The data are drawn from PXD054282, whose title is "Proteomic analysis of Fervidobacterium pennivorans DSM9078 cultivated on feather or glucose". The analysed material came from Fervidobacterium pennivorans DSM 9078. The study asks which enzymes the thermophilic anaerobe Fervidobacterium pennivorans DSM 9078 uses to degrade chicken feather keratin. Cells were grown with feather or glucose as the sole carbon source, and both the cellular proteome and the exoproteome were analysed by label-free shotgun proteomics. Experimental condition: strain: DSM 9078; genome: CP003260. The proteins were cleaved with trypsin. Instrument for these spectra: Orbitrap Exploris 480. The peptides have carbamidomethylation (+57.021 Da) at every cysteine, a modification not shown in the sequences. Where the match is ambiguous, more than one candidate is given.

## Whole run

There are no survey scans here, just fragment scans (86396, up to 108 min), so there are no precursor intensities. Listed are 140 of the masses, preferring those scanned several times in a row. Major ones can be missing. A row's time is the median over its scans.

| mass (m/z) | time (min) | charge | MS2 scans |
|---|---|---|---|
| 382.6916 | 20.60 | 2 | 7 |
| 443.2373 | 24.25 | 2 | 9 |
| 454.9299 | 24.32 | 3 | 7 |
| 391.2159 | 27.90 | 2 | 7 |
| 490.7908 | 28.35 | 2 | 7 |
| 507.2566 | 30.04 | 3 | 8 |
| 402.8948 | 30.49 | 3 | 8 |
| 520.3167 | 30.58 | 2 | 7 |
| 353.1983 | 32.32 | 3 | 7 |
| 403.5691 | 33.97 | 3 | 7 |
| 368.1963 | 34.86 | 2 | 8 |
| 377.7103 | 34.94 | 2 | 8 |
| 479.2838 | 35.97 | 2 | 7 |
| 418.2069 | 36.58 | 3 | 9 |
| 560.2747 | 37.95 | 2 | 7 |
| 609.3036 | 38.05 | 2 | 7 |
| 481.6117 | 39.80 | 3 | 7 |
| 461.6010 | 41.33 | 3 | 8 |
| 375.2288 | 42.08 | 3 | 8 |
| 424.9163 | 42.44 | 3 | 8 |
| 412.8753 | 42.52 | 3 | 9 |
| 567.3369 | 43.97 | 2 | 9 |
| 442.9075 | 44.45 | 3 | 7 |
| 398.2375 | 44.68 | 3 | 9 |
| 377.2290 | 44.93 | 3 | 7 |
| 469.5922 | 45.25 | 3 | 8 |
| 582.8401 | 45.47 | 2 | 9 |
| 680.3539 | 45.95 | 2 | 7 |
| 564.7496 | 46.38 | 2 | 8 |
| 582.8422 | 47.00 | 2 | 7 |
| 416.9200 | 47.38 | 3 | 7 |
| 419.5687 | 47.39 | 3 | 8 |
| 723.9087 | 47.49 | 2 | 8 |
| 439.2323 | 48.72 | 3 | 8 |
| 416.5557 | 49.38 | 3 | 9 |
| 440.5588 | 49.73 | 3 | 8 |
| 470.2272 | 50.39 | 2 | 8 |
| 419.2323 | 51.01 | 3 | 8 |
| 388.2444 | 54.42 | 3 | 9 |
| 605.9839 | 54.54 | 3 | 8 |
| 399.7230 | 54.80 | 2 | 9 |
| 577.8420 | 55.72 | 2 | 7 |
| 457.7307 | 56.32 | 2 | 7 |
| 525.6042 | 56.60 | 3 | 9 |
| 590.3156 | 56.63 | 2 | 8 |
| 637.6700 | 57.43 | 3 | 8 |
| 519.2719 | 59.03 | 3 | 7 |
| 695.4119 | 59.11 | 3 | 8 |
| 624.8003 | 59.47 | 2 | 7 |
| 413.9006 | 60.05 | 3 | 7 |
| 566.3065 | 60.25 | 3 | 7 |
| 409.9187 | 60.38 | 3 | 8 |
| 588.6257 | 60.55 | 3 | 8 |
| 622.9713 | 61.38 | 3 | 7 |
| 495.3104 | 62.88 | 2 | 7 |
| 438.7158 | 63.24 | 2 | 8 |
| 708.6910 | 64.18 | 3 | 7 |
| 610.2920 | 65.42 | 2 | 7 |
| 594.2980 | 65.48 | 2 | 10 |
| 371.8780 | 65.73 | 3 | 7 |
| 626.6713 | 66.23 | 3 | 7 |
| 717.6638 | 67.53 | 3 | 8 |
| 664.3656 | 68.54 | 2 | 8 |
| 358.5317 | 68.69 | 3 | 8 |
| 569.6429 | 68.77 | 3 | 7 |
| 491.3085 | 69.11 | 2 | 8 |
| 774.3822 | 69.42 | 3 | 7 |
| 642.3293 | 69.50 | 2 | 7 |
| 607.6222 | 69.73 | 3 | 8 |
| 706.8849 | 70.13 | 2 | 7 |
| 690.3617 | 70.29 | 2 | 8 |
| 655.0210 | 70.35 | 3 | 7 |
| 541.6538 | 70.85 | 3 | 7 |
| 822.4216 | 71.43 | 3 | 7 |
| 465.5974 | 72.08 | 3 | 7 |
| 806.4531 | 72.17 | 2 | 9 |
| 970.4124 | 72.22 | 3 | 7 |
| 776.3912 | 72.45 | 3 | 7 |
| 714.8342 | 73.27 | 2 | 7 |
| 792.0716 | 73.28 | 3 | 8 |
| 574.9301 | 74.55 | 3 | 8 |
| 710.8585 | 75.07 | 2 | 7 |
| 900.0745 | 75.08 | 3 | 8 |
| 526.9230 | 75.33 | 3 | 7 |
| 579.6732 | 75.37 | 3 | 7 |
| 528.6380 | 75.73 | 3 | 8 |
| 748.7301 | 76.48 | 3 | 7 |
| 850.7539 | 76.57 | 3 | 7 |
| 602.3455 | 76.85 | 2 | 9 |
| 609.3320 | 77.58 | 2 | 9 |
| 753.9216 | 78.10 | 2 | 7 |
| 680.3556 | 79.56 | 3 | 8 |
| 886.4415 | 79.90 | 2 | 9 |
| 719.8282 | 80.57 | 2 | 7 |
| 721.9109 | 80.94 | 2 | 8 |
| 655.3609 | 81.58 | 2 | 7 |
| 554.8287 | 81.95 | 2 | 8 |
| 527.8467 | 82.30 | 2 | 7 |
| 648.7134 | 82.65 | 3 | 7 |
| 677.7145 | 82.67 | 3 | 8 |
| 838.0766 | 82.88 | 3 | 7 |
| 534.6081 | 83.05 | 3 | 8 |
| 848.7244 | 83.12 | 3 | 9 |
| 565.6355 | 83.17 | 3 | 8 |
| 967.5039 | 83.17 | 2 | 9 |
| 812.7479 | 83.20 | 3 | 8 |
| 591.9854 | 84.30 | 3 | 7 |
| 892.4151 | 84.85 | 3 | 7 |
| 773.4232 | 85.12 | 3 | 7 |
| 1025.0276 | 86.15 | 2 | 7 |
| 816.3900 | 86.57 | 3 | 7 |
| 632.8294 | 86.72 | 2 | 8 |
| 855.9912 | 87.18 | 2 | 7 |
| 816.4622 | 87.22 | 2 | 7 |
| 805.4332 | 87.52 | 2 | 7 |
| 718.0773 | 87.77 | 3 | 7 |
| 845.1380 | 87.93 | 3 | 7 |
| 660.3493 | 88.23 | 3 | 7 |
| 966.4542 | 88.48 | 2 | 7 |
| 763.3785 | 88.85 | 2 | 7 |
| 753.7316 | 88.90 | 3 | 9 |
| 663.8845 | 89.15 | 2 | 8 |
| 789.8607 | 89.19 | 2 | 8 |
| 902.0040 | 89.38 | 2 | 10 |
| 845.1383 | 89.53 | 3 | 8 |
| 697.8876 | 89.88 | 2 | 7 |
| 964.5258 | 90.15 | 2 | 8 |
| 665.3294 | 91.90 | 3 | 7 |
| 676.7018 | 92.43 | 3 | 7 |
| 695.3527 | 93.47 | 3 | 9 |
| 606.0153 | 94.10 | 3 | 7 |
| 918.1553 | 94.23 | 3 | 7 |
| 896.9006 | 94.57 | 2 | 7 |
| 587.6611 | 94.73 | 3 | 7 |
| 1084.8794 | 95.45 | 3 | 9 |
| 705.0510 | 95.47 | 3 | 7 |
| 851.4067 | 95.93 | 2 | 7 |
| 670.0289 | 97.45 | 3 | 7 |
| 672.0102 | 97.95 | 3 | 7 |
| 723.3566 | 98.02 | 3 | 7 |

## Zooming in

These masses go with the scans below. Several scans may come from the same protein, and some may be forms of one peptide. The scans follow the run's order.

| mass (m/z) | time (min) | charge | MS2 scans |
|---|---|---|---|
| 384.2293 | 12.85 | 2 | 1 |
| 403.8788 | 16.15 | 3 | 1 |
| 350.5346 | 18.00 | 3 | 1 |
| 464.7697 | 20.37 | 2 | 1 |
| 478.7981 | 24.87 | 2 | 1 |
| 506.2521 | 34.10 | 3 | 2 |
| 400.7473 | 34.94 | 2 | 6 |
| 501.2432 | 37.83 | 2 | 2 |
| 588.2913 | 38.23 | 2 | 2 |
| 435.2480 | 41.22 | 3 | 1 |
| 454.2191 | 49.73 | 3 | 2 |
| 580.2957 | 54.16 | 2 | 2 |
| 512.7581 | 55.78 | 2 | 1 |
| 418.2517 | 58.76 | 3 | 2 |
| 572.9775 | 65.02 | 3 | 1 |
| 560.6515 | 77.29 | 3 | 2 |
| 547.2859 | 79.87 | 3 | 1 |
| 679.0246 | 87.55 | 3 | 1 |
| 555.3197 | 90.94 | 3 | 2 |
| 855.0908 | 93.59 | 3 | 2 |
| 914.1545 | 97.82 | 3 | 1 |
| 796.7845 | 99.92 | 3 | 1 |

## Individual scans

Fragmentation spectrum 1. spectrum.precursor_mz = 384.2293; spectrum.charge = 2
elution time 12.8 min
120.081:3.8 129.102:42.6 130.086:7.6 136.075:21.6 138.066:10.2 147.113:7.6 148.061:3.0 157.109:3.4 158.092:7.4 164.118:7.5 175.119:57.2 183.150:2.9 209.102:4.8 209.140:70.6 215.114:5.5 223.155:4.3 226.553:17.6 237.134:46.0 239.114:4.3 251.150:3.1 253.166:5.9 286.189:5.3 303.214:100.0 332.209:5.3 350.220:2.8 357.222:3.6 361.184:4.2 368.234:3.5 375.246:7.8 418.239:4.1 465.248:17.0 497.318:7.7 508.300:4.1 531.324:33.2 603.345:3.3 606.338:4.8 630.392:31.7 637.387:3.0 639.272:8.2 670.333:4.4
Identified fragments: no assignments
Best match: none found

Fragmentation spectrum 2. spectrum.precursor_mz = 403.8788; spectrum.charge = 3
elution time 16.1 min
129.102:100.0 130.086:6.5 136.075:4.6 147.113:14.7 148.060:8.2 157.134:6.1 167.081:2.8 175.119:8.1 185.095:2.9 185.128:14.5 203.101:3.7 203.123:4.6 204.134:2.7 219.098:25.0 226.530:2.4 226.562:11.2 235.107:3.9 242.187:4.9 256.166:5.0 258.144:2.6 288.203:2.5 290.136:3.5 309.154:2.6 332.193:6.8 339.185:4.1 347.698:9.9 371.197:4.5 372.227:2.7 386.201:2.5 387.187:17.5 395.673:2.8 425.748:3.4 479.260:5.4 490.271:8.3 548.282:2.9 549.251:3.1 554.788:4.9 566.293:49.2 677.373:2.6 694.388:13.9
Identified fragments: 136.08 is Imm-Y; 175.12 is y1; 203.10 is a2; 288.20 is y2; 425.75 is y6++; 490.27 is y7++; 554.79 is y8++
Best match: TEEYKDRLR - 90%

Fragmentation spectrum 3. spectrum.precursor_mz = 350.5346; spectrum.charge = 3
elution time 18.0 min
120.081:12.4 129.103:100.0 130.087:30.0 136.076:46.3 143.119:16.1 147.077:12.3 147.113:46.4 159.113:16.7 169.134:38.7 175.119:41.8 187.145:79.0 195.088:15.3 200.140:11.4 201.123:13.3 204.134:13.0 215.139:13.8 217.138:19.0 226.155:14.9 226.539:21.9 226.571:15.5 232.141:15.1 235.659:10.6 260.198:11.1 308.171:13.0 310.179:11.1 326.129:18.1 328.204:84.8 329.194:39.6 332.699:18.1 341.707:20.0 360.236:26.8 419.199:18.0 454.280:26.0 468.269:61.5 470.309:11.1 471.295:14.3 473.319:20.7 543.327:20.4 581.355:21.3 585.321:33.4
Identified fragments: 120.08 is Imm-F; 175.12 is y1; 232.14 is y2; 360.24 is y3; 473.32 is y4; 543.33 is y5-NH3
Best match: RFDASIKGR - 80%; or anything else - 20%

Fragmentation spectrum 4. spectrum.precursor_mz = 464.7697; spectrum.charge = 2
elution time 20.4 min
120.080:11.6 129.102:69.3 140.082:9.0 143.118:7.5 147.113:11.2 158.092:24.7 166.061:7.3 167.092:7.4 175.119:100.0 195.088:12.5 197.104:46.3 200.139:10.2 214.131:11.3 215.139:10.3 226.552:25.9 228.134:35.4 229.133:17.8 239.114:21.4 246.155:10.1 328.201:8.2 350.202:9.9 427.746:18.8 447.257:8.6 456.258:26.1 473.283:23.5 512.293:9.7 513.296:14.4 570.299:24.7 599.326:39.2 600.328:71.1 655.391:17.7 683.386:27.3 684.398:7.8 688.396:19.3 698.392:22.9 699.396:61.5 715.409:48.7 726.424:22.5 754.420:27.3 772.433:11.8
Identified fragments: 158.09 is y1-NH3; 175.12 is y1; 197.10 is b2-NH3; 214.13 is b2; 246.16 is y2; 427.75 is y7-NH3++; 456.26 is b4; 473.28 is y4; 570.30 is b5; 655.39 is a6; 683.39 is b6; 715.41 is y6; 726.42 is a7; 754.42 is b7
Best match: GRLENLAR - 99%
Probable co-eluting peptide: GGIVSSHIR (2+, m/z 463.26): 228.13 is b3; 512.29 is y4; 599.33 is y5; 698.39 is y6

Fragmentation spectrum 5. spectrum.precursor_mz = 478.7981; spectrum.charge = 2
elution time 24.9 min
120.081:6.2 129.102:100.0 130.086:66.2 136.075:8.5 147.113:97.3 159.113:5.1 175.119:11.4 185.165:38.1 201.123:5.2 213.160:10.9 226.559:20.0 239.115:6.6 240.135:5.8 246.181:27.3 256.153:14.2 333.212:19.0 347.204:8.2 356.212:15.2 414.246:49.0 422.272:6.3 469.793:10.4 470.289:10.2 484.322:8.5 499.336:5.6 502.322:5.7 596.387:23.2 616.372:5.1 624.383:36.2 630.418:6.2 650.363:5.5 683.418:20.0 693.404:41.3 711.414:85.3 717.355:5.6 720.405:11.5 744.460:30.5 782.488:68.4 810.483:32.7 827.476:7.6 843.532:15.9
Identified fragments: 129.10 is y1-H2O; 130.09 is y1-NH3; 147.11 is y1; 201.12 is internal IS; 246.18 is y2; 256.15 is b5++; 333.21 is y3; 347.20 is b7-H2O++; 356.21 is b7++; 414.25 is b4; 469.79 is p-H2O++; 470.29 is p-NH3++; 596.39 is a6; 624.38 is b6; 683.42 is a7; 693.40 is b7-H2O; 711.41 is b7; 782.49 is a8; 810.48 is b8
Best match: RISGPLSVK - 99%
Probable co-eluting peptide: IVNKLLEK (2+, m/z 478.81): 213.16 is b2; 502.32 is y4; 630.42 is y5; 744.46 is y6; 843.53 is y7

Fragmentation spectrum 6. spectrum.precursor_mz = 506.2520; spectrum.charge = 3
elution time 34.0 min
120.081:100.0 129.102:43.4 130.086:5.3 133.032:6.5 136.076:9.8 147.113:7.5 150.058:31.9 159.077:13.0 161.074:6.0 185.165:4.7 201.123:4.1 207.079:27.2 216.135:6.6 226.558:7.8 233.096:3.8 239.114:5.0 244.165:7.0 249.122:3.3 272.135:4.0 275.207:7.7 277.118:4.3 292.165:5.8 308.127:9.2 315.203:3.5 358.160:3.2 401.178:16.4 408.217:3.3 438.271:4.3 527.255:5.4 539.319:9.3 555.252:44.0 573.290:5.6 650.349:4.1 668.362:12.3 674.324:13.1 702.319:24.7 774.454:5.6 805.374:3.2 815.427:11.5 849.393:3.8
Identified fragments: 120.08 is Imm-F; 129.10 is y1-H2O; 130.09 is y1-NH3; 136.08 is Imm-Y; 147.11 is y1; 249.12 is internal FE-CO; 272.14 is b2; 275.21 is y2; 277.12 is internal FE; 292.17 is internal YK; 401.18 is b3; 408.22 is y6++; 438.27 is y3; 527.26 is a5; 539.32 is y4; 555.25 is b5; 650.35 is y5-H2O; 668.36 is y5; 674.32 is a6; 702.32 is b6; 815.43 is y6; 849.39 is b7
Best match: RDEPGFFETYKK - 99%

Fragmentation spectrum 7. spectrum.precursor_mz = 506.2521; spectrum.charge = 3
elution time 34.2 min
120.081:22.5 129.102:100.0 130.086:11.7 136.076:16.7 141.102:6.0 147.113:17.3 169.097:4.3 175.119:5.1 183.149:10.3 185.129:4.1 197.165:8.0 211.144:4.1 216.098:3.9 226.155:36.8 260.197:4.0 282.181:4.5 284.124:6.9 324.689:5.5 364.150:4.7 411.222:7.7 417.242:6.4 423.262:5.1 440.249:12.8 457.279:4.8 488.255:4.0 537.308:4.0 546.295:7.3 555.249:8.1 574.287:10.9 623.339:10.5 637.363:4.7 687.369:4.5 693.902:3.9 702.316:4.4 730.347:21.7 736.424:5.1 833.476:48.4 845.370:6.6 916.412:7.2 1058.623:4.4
Same precursor as scan 6 and at about the same time. The peaks in common include that scan's b5, b6 and y1.
Identified fragments: 120.08 is Imm-F; 129.10 is y1-H2O; 130.09 is y1-NH3; 136.08 is Imm-Y; 147.11 is y1; 555.25 is b5; 702.32 is b6
Best match: RDEPGFFETYKK - 90%
Probable co-eluting peptide: KITNPKPIAEYIK (3+, m/z 505.64): 260.20 is y2; 423.26 is y3; 457.28 is b4; 623.34 is y5; 736.42 is y6; 833.48 is y7; 1058.62 is y9

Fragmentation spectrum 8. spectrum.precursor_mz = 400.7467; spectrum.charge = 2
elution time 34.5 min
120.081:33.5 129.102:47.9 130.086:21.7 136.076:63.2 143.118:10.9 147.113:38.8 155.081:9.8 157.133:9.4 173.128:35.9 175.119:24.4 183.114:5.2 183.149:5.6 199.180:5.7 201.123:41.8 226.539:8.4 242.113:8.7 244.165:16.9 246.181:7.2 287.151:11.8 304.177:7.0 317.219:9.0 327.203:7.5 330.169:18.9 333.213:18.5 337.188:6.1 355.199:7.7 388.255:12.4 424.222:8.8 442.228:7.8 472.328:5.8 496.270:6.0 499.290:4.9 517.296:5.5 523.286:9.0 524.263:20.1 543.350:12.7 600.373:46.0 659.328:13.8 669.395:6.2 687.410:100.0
Against scan 5, this peptide measures about 156.10 Da lighter. Recurring here: scan 5's y1, y2 and y3.
Identified fragments: 129.10 is y1-H2O; 130.09 is y1-NH3; 147.11 is y1; 155.08 is internal GP; 173.13 is a2; 183.11 is b2-H2O; 201.12 is b2; 242.11 is internal SGP; 246.18 is y2; 327.20 is a4; 333.21 is y3; 337.19 is b4-H2O; 355.20 is b4; 543.35 is y5; 600.37 is y6; 669.40 is y7-H2O; 687.41 is y7
Best match: ISGPLSVK - 99%

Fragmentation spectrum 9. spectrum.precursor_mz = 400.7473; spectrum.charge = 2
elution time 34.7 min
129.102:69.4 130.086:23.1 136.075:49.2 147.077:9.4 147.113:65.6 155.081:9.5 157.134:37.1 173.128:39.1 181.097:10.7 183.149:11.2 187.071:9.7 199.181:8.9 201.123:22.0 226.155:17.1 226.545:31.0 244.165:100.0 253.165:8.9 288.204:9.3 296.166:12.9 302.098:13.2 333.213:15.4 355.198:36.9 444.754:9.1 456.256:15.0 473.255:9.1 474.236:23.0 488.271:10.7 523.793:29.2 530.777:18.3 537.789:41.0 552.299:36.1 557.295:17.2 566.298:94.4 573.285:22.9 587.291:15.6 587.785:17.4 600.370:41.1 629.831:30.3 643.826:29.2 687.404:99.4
The same precursor as scan 8 and at about the same time. The peaks in common include that scan's b2, b4, y1, y3, y6 and y7.
Identified fragments: 129.10 is y1-H2O; 130.09 is y1-NH3; 147.11 is y1; 173.13 is a2; 201.12 is b2; 333.21 is y3; 355.20 is b4; 600.37 is y6; 687.40 is y7
Best match: ISGPLSVK - 99%

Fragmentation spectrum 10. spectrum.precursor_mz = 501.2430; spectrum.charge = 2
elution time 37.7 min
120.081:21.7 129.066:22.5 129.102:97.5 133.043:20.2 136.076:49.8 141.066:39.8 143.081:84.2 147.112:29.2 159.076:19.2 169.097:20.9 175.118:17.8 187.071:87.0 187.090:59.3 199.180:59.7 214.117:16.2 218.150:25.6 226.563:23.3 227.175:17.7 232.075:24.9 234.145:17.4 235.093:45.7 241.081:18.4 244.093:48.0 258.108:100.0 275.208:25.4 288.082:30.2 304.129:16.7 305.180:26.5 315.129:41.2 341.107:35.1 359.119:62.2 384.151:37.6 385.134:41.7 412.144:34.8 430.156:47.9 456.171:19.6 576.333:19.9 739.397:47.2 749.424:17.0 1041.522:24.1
Identified fragments: 129.10 is y1-H2O; 136.08 is Imm-Y; 147.11 is y1; 234.15 is y2; 235.09 is a2; 305.18 is y3; 576.33 is y6; 739.40 is y7
Best match: MMYSAIASK - 99%

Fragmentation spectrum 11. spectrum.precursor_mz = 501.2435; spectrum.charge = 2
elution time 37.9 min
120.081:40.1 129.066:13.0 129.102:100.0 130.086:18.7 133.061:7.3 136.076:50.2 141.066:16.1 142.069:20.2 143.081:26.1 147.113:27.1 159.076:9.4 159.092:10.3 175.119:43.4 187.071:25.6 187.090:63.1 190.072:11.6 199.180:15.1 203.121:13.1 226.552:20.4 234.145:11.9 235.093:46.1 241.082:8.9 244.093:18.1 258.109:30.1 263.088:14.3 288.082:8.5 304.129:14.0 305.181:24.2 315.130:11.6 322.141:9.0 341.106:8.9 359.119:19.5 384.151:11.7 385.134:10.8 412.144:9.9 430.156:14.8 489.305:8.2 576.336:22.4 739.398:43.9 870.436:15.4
Same precursor as scan 10 and at about the same time. Recurring here: scan 10's y1, y2, y3, y6 and y7.
Identified fragments: 129.10 is y1-H2O; 130.09 is y1-NH3; 136.08 is Imm-Y; 147.11 is y1; 234.15 is y2; 235.09 is a2; 263.09 is b2; 304.13 is internal YSA-H2O; 305.18 is y3; 322.14 is internal YSA; 489.31 is y5; 576.34 is y6; 739.40 is y7; 870.44 is y8
Best match: MMYSAIASK - 99%

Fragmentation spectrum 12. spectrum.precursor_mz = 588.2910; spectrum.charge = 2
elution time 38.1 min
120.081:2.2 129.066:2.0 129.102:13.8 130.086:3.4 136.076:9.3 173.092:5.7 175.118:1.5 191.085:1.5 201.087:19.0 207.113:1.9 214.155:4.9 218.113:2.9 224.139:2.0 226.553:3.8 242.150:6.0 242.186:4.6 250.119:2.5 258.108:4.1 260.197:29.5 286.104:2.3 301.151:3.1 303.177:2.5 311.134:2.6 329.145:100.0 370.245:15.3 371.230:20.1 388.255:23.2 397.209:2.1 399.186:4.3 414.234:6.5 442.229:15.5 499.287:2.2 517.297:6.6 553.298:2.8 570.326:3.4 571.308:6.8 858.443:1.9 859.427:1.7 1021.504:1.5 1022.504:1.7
Identified fragments: 129.10 is y1-H2O; 130.09 is y1-NH3; 136.08 is Imm-Y; 207.11 is a2
Best match: YAM[Oxidation]ALYNVSK - 60%; or anything else - 40%

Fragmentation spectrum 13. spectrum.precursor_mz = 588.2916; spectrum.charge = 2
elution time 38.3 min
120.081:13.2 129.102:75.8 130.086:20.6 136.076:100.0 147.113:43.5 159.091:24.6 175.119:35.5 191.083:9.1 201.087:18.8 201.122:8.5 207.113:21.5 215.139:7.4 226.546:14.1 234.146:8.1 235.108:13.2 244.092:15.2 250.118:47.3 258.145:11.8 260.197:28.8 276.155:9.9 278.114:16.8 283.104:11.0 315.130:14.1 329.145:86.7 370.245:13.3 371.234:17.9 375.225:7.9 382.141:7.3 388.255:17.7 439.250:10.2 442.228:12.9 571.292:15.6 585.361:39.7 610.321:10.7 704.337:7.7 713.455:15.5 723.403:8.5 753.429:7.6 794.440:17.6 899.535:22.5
Identified fragments: 129.10 is y1-H2O; 130.09 is y1-NH3; 136.08 is Imm-Y; 147.11 is y1; 207.11 is a2; 234.15 is y2; 235.11 is b2; 382.14 is b3; 610.32 is y5; 723.40 is y6; 794.44 is y7
Best match: YAM[Oxidation]ALYNVSK - 99%

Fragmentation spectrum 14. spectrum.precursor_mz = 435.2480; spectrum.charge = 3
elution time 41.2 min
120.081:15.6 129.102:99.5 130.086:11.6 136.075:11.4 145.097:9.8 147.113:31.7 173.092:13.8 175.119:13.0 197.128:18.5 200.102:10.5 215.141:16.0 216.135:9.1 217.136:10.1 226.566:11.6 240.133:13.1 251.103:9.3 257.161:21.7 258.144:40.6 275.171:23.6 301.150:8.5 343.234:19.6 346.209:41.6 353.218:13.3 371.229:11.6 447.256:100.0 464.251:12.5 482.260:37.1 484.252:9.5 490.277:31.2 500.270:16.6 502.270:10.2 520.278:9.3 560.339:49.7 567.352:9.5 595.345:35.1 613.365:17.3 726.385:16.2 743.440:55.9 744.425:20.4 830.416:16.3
Identified fragments: 129.10 is y1-H2O; 130.09 is y1-NH3; 145.10 is internal TA-CO; 147.11 is y1; 173.09 is internal TA; 200.10 is internal AQ; 215.14 is a2; 257.16 is y2-H2O; 258.14 is y2-NH3; 275.17 is y2; 301.15 is internal TAQ; 343.23 is a3; 346.21 is y3; 353.22 is b3-H2O; 371.23 is b3; 447.26 is y4; 482.26 is b4-H2O; 500.27 is b4; 502.27 is internal KEIM; 560.34 is y5; 595.35 is b5-H2O; 726.39 is b6-H2O
Best match: ELKEIMITAQK - 99%

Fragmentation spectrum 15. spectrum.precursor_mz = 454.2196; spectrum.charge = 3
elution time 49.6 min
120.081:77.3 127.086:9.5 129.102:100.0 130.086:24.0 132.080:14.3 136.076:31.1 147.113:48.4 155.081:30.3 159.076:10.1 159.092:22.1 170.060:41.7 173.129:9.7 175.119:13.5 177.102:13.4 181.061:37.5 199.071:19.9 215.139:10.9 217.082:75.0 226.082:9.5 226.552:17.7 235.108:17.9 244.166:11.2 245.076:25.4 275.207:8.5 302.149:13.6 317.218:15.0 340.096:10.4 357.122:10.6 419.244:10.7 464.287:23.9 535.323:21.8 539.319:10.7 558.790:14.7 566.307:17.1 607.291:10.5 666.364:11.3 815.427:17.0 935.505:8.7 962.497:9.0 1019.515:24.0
Compared with scan 6, the neutral mass is about 156.10 Da lighter. Shared peaks include scan 6's y1, y2, y4 and y6. Shifted by that mass: that scan's b3 to 245.08 (b2 here).
Identified fragments: 120.08 is Imm-F; 127.09 is internal PG-CO; 129.10 is y1-H2O; 130.09 is y1-NH3; 136.08 is Imm-Y; 147.11 is y1; 155.08 is internal PG; 217.08 is a2; 245.08 is b2; 275.21 is y2; 302.15 is internal PGF; 539.32 is y4; 558.79 is y9++; 815.43 is y6; 962.50 is y7; 1019.52 is y8
Best match: DEPGFFETYKK - 99%

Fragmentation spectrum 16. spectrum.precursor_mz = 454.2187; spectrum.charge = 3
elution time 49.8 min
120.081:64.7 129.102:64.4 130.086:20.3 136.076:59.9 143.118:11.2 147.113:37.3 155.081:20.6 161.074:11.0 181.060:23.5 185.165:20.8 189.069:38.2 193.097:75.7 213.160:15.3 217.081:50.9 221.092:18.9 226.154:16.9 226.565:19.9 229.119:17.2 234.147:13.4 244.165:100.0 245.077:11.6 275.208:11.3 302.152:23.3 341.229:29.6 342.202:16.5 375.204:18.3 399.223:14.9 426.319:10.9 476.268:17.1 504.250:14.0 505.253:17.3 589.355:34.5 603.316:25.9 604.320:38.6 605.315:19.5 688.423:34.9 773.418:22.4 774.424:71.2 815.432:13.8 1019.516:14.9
Same precursor as scan 15 and at about the same time. Shared peaks include scan 15's b2, y1, y2, y6 and y8.
Identified fragments: 120.08 is Imm-F; 129.10 is y1-H2O; 130.09 is y1-NH3; 136.08 is Imm-Y; 147.11 is y1; 217.08 is a2; 245.08 is b2; 275.21 is y2; 815.43 is y6; 1019.52 is y8
Best match: DEPGFFETYKK - 99%
Probable co-eluting peptide: MGIVEMPK (2+, m/z 452.74): 189.07 is b2; 244.17 is y2; 302.15 is b3; 375.20 is y3; 504.25 is y4; 603.32 is y5; 773.42 is y7

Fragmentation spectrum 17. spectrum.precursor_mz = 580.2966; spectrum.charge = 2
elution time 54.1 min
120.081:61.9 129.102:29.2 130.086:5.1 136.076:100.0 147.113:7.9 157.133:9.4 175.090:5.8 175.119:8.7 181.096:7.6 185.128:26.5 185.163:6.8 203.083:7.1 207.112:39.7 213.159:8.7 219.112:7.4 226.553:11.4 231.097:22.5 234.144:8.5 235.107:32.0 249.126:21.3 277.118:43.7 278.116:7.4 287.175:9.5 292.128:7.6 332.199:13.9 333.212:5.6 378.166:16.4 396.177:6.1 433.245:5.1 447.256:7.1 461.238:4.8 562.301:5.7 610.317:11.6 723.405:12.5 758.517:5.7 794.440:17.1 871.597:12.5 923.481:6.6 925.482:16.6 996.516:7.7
Against scan 13, this peptide measures about 15.99 Da lighter. The peaks in common include that scan's b2, y1, y2, y5, y6 and y7.
Identified fragments: 129.10 is y1-H2O; 130.09 is y1-NH3; 136.08 is Imm-Y; 147.11 is y1; 157.13 is internal AL-CO; 175.09 is internal AM-CO; 185.13 is internal AL; 203.08 is internal AM; 207.11 is a2; 234.14 is y2; 235.11 is b2; 333.21 is y3; 447.26 is y4; 610.32 is y5; 723.41 is y6; 794.44 is y7; 925.48 is y8; 996.52 is y9
Best match: YAMALYNVSK - 99%

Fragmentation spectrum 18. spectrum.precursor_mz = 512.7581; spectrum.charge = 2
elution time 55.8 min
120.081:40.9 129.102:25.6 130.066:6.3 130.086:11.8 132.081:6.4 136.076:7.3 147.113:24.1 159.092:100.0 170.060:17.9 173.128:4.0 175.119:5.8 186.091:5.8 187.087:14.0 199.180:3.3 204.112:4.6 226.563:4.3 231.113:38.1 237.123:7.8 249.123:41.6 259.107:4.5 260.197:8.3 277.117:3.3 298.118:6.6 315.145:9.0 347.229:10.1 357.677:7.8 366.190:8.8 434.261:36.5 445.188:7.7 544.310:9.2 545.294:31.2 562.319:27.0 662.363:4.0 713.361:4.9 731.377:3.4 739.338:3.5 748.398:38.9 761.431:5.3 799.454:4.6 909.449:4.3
Identified fragments: 120.08 is Imm-F; 129.10 is y1-H2O; 130.09 is y1-NH3; 147.11 is y1; 159.09 is Imm-W; 249.12 is a2; 259.11 is b2-H2O; 260.20 is y2; 277.12 is b2; 315.15 is internal WQ; 347.23 is y3; 366.19 is y6-NH3++; 434.26 is y4; 445.19 is b3-H2O; 544.31 is y5-H2O; 545.29 is y5-NH3; 562.32 is y5; 731.38 is y6-NH3; 748.40 is y6
Best match: EFWQSSLK - 99%

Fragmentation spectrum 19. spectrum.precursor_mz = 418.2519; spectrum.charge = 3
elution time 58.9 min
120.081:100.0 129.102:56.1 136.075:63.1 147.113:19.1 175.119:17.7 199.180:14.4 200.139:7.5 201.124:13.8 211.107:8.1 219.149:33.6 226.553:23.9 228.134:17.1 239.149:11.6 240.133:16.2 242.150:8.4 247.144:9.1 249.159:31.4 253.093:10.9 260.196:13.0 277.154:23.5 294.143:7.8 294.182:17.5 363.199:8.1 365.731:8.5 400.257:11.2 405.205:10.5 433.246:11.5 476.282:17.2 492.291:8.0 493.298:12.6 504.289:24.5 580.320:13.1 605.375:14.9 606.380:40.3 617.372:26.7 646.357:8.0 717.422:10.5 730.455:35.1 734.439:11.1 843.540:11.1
Identified fragments: 120.08 is Imm-F; 136.08 is Imm-Y; 175.12 is y1; 201.12 is internal IS; 219.15 is a2; 247.14 is b2; 249.16 is internal YL-CO; 277.15 is internal YL; 365.73 is y6++; 504.29 is y4; 617.37 is y5; 730.46 is y6; 843.54 is y7
Best match: FVYLLISNKR - 99%

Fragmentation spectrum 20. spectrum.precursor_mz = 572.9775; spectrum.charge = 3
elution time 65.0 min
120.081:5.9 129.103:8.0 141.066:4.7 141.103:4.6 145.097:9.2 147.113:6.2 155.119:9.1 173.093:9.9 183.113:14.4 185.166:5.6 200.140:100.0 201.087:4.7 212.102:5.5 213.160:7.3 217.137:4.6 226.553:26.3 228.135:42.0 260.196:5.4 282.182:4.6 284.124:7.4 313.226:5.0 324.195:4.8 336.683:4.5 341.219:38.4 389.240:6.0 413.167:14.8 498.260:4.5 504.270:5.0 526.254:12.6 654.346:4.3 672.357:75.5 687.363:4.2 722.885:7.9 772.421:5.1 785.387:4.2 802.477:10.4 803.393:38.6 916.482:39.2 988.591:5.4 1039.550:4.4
Identified fragments: 129.10 is y1-H2O; 141.07 is b2-H2O; 147.11 is y1; 212.10 is b3-H2O; 802.48 is y7; 988.59 is y9
Best match: GTAEEVAASVGIDITRK - 60%; or anything else - 40%
Probable co-eluting peptide: NLLMPADELK (2+, m/z 572.31): 228.14 is b2; 260.20 is y2; 341.22 is b3; 389.24 is y3; 504.27 is y4; 672.36 is y6; 803.39 is y7; 916.48 is y8

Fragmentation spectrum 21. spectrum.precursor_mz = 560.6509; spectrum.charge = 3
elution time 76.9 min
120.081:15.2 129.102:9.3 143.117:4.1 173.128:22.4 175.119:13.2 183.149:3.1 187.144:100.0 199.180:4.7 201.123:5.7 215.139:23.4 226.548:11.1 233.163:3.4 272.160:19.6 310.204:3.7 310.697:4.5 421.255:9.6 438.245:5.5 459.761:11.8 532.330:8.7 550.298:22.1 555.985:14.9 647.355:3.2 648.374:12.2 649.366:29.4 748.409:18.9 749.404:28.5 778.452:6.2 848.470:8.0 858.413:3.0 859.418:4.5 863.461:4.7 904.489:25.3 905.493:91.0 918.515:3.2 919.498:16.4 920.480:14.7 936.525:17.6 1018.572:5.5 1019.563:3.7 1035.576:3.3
Identified fragments: 120.08 is Imm-F; 129.10 is y1-H2O; 173.13 is a2; 201.12 is b2; 649.37 is y5
Best match: SIFNETLLLNM[Oxidation]IKK - 35%; or anything else - 65%

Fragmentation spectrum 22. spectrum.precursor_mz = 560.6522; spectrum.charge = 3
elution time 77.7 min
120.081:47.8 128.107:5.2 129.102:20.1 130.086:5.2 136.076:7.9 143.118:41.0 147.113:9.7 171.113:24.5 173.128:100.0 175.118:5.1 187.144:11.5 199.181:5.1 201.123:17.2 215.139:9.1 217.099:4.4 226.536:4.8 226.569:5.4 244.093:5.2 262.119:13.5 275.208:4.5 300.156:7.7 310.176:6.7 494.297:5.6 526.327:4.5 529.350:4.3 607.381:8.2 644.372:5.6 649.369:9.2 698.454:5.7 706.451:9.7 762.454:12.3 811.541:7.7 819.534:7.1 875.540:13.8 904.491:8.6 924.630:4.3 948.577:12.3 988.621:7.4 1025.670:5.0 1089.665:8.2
Identified fragments: 120.08 is Imm-F; 129.10 is y1-H2O; 130.09 is y1-NH3; 147.11 is y1; 173.13 is a2; 187.14 is internal TL-CO; 201.12 is b2; 215.14 is internal TL; 244.09 is internal NE; 262.12 is internal FN; 275.21 is y2; 649.37 is y5; 698.45 is y6-CH4SO; 762.45 is y6; 811.54 is y7-CH4SO; 875.54 is y7; 924.63 is y8-CH4SO; 988.62 is y8; 1025.67 is y9-CH4SO; 1089.67 is y9
Best match: SIFNETLLLNM[Oxidation]IKK - 99%

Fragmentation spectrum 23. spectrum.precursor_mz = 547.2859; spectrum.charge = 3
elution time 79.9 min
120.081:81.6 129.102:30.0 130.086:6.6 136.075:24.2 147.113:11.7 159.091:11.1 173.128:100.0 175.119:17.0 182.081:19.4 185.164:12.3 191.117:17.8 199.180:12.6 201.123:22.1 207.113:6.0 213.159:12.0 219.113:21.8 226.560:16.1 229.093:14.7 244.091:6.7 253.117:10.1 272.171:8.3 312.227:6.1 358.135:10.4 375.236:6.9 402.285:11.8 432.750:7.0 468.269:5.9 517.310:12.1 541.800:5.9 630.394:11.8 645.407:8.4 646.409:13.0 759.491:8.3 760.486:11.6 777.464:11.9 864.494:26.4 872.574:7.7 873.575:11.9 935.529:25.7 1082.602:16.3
Identified fragments: no assignments
Best match: unidentified

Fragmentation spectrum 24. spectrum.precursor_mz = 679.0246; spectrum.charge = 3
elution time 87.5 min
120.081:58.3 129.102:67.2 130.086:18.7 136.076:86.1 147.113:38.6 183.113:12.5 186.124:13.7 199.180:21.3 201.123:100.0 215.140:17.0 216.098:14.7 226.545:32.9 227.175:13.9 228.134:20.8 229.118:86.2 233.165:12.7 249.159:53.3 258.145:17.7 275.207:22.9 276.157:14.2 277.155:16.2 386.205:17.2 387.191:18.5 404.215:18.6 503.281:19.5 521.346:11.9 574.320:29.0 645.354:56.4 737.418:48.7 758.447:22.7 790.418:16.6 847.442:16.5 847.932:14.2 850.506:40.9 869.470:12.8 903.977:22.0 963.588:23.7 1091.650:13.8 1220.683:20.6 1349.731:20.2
Identified fragments: 120.08 is Imm-F; 129.10 is y1-H2O; 130.09 is y1-NH3; 147.11 is y1; 199.18 is internal LL-CO; 201.12 is a2; 216.10 is internal NT; 227.18 is internal LL; 228.13 is internal LN; 229.12 is b2; 275.21 is y2; 521.35 is y4; 737.42 is y6; 790.42 is y13++; 847.44 is y14++; 850.51 is y7; 903.98 is y15++; 963.59 is y8; 1091.65 is y9; 1220.68 is y10; 1349.73 is y11
Best match: VELNTEEEQLLSEFVKK - 99%

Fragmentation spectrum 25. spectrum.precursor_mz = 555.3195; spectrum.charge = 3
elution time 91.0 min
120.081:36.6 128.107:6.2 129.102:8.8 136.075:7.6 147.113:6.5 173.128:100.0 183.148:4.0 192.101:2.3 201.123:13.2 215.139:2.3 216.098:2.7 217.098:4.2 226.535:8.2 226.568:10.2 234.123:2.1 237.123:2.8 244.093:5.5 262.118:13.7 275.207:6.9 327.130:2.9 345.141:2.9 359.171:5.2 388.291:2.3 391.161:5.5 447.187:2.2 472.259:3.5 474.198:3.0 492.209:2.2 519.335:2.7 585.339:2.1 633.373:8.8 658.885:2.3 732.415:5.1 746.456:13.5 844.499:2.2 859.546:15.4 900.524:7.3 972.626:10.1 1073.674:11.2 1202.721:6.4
Compared with scan 22, the neutral mass is about 16.00 Da lighter. Recurring here: that scan's b2, y1 and y2. Moved by the same mass: that scan's y5 to 633.37, y6 to 746.46, y7 to 859.55, y8 to 972.63, y9 to 1073.67.
Identified fragments: 120.08 is Imm-F; 129.10 is y1-H2O; 147.11 is y1; 173.13 is a2; 201.12 is b2; 215.14 is internal TL; 216.10 is internal NE-CO; 234.12 is internal FN-CO; 244.09 is internal NE; 262.12 is internal FN; 275.21 is y2; 327.13 is internal NET-H2O; 345.14 is internal NET; 388.29 is y3; 391.16 is internal FNE; 472.26 is internal LLNM; 492.21 is internal FNET; 519.34 is y4; 633.37 is y5; 658.89 is y11++; 732.42 is y12++; 746.46 is y6; 859.55 is y7; 972.63 is y8; 1073.67 is y9; 1202.72 is y10
Best match: SIFNETLLLNMIKK - 99%

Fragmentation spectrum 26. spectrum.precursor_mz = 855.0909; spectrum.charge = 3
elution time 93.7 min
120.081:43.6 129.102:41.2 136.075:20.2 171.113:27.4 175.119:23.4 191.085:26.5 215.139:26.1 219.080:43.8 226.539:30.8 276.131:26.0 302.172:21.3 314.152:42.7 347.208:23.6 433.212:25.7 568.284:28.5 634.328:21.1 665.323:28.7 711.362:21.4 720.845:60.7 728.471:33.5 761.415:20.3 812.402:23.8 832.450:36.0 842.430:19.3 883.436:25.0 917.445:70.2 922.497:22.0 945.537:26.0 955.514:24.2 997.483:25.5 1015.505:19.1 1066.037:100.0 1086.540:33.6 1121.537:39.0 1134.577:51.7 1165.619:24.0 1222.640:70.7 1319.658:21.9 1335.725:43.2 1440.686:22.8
Identified fragments: 120.08 is Imm-F; 175.12 is y1; 634.33 is y5; 665.32 is b11++; 842.43 is b7; 917.45 is y8; 955.51 is b8; 1086.54 is b9; 1121.54 is y10
Best match: RAQVVCQLMNELGFPADQPFSR - 90%

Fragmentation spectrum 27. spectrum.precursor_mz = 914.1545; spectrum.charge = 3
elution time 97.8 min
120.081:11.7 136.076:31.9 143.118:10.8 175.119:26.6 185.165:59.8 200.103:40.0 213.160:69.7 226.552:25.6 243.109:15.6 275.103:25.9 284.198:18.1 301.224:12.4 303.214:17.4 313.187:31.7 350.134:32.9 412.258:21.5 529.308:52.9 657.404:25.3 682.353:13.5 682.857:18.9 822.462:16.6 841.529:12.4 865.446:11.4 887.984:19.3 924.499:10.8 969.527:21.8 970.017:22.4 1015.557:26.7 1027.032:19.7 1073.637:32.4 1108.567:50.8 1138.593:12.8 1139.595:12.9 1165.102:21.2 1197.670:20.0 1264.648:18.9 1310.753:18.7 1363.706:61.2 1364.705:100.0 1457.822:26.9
Identified fragments: 120.08 is Imm-F; 136.08 is Imm-Y; 175.12 is y1; 185.17 is a2; 200.10 is internal AQ; 213.16 is b2; 243.11 is internal NQ; 284.20 is b3; 303.21 is y2; 313.19 is internal LAQ; 412.26 is b4; 529.31 is y4; 657.40 is y5; 822.46 is y14++; 841.53 is y7; 887.98 is y15++; 1027.03 is y17++; 1108.57 is y18++; 1165.10 is y19++; 1197.67 is y10; 1264.65 is y21++; 1310.75 is y11; 1457.82 is y12
Best match: VLAQIYDYMSVFLNNQAIKPEKR - 99%
Probable co-eluting peptide: EYGIPQDVTLLMYAGR (2+, m/z 913.46): 350.13 is b3; 924.50 is y8; 1138.59 is y10; 1363.71 is y12

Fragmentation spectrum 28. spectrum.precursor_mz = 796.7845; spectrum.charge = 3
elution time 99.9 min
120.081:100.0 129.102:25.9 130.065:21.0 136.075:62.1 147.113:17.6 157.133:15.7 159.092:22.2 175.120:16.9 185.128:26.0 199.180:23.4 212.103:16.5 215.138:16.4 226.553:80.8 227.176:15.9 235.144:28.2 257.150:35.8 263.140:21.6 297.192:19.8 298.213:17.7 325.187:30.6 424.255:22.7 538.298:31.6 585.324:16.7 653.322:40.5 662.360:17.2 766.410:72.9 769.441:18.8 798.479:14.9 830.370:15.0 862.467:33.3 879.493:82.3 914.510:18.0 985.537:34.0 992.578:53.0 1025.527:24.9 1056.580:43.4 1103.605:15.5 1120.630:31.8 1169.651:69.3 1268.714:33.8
Identified fragments: 136.08 is Imm-Y; 157.13 is a2; 175.12 is y1; 185.13 is b2; 199.18 is internal LL-CO; 227.18 is internal LL; 298.21 is b3; 538.30 is y4; 585.32 is b11++; 653.32 is y5; 766.41 is y6; 862.47 is y7-NH3; 879.49 is y7; 992.58 is y8; 1103.61 is y9-NH3; 1120.63 is y9; 1169.65 is b11; 1268.71 is b12
Best match: LALLDKELSDAVQIIIDIYSR - 99%

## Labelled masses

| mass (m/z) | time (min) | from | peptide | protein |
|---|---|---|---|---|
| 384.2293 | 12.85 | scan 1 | no label | - |
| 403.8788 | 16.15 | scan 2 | TEEYKDRLR | atpH |
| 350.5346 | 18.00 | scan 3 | RFDASIKGR (uncertain) | atpH, if the peptide is right |
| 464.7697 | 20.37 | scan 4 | GRLENLAR | atpH |
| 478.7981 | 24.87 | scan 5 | RISGPLSVK | Oligoendopeptidase, pepF/M3 family (H9UEL2) |
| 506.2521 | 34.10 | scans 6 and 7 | RDEPGFFETYKK | Oligoendopeptidase, pepF/M3 family (H9UEL2) |
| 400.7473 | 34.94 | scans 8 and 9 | ISGPLSVK | Oligoendopeptidase, pepF/M3 family (H9UEL2) |
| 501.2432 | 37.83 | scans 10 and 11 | MMYSAIASK | atpH |
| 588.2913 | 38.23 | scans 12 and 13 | YAM[Oxidation]ALYNVSK | atpH |
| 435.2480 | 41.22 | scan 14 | ELKEIMITAQK | Oligoendopeptidase, pepF/M3 family (H9UEL2) |
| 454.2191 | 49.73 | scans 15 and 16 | DEPGFFETYKK | Oligoendopeptidase, pepF/M3 family (H9UEL2) |
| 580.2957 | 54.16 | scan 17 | YAMALYNVSK | atpH |
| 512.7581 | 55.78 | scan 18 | EFWQSSLK | Oligoendopeptidase, pepF/M3 family (H9UEL2) |
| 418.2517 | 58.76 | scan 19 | FVYLLISNKR | atpH |
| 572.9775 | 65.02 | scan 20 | GTAEEVAASVGIDITRK (uncertain) | Oligoendopeptidase, pepF/M3 family (H9UEL2), if the peptide is right |
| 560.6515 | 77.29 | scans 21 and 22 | SIFNETLLLNM[Oxidation]IKK | Oligoendopeptidase, pepF/M3 family (H9UEL2) |
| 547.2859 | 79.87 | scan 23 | no label | - |
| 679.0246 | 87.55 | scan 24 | VELNTEEEQLLSEFVKK | atpH |
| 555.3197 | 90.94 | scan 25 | SIFNETLLLNMIKK | Oligoendopeptidase, pepF/M3 family (H9UEL2) |
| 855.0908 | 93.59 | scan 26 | RAQVVCQLMNELGFPADQPFSR | atpH |
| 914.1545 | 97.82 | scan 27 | VLAQIYDYMSVFLNNQAIKPEKR | atpH |
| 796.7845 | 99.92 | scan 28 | LALLDKELSDAVQIIIDIYSR | Oligoendopeptidase, pepF/M3 family (H9UEL2) |

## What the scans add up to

- Scans 2, 4, 10, 11, 13, 17, 19, 24, 26 and 27: 8 peptides of ATP synthase subunit delta (atpH, H9UB88). These scans cover residues 1-19, 24-86, 116-132 and 167-174 of its 181 residues. Scans 3 and 12 may belong here too.
- Scans 5, 6, 7, 8, 9, 14, 15, 16, 18, 22, 25 and 28: 8 peptides of Oligoendopeptidase, pepF/M3 family (Ferpe_1906, H9UEL2). These scans cover residues 409-422, 431-451, 462-481, 530-541 and 566-573 of its 585 residues. Scans 20 and 21 may belong here too.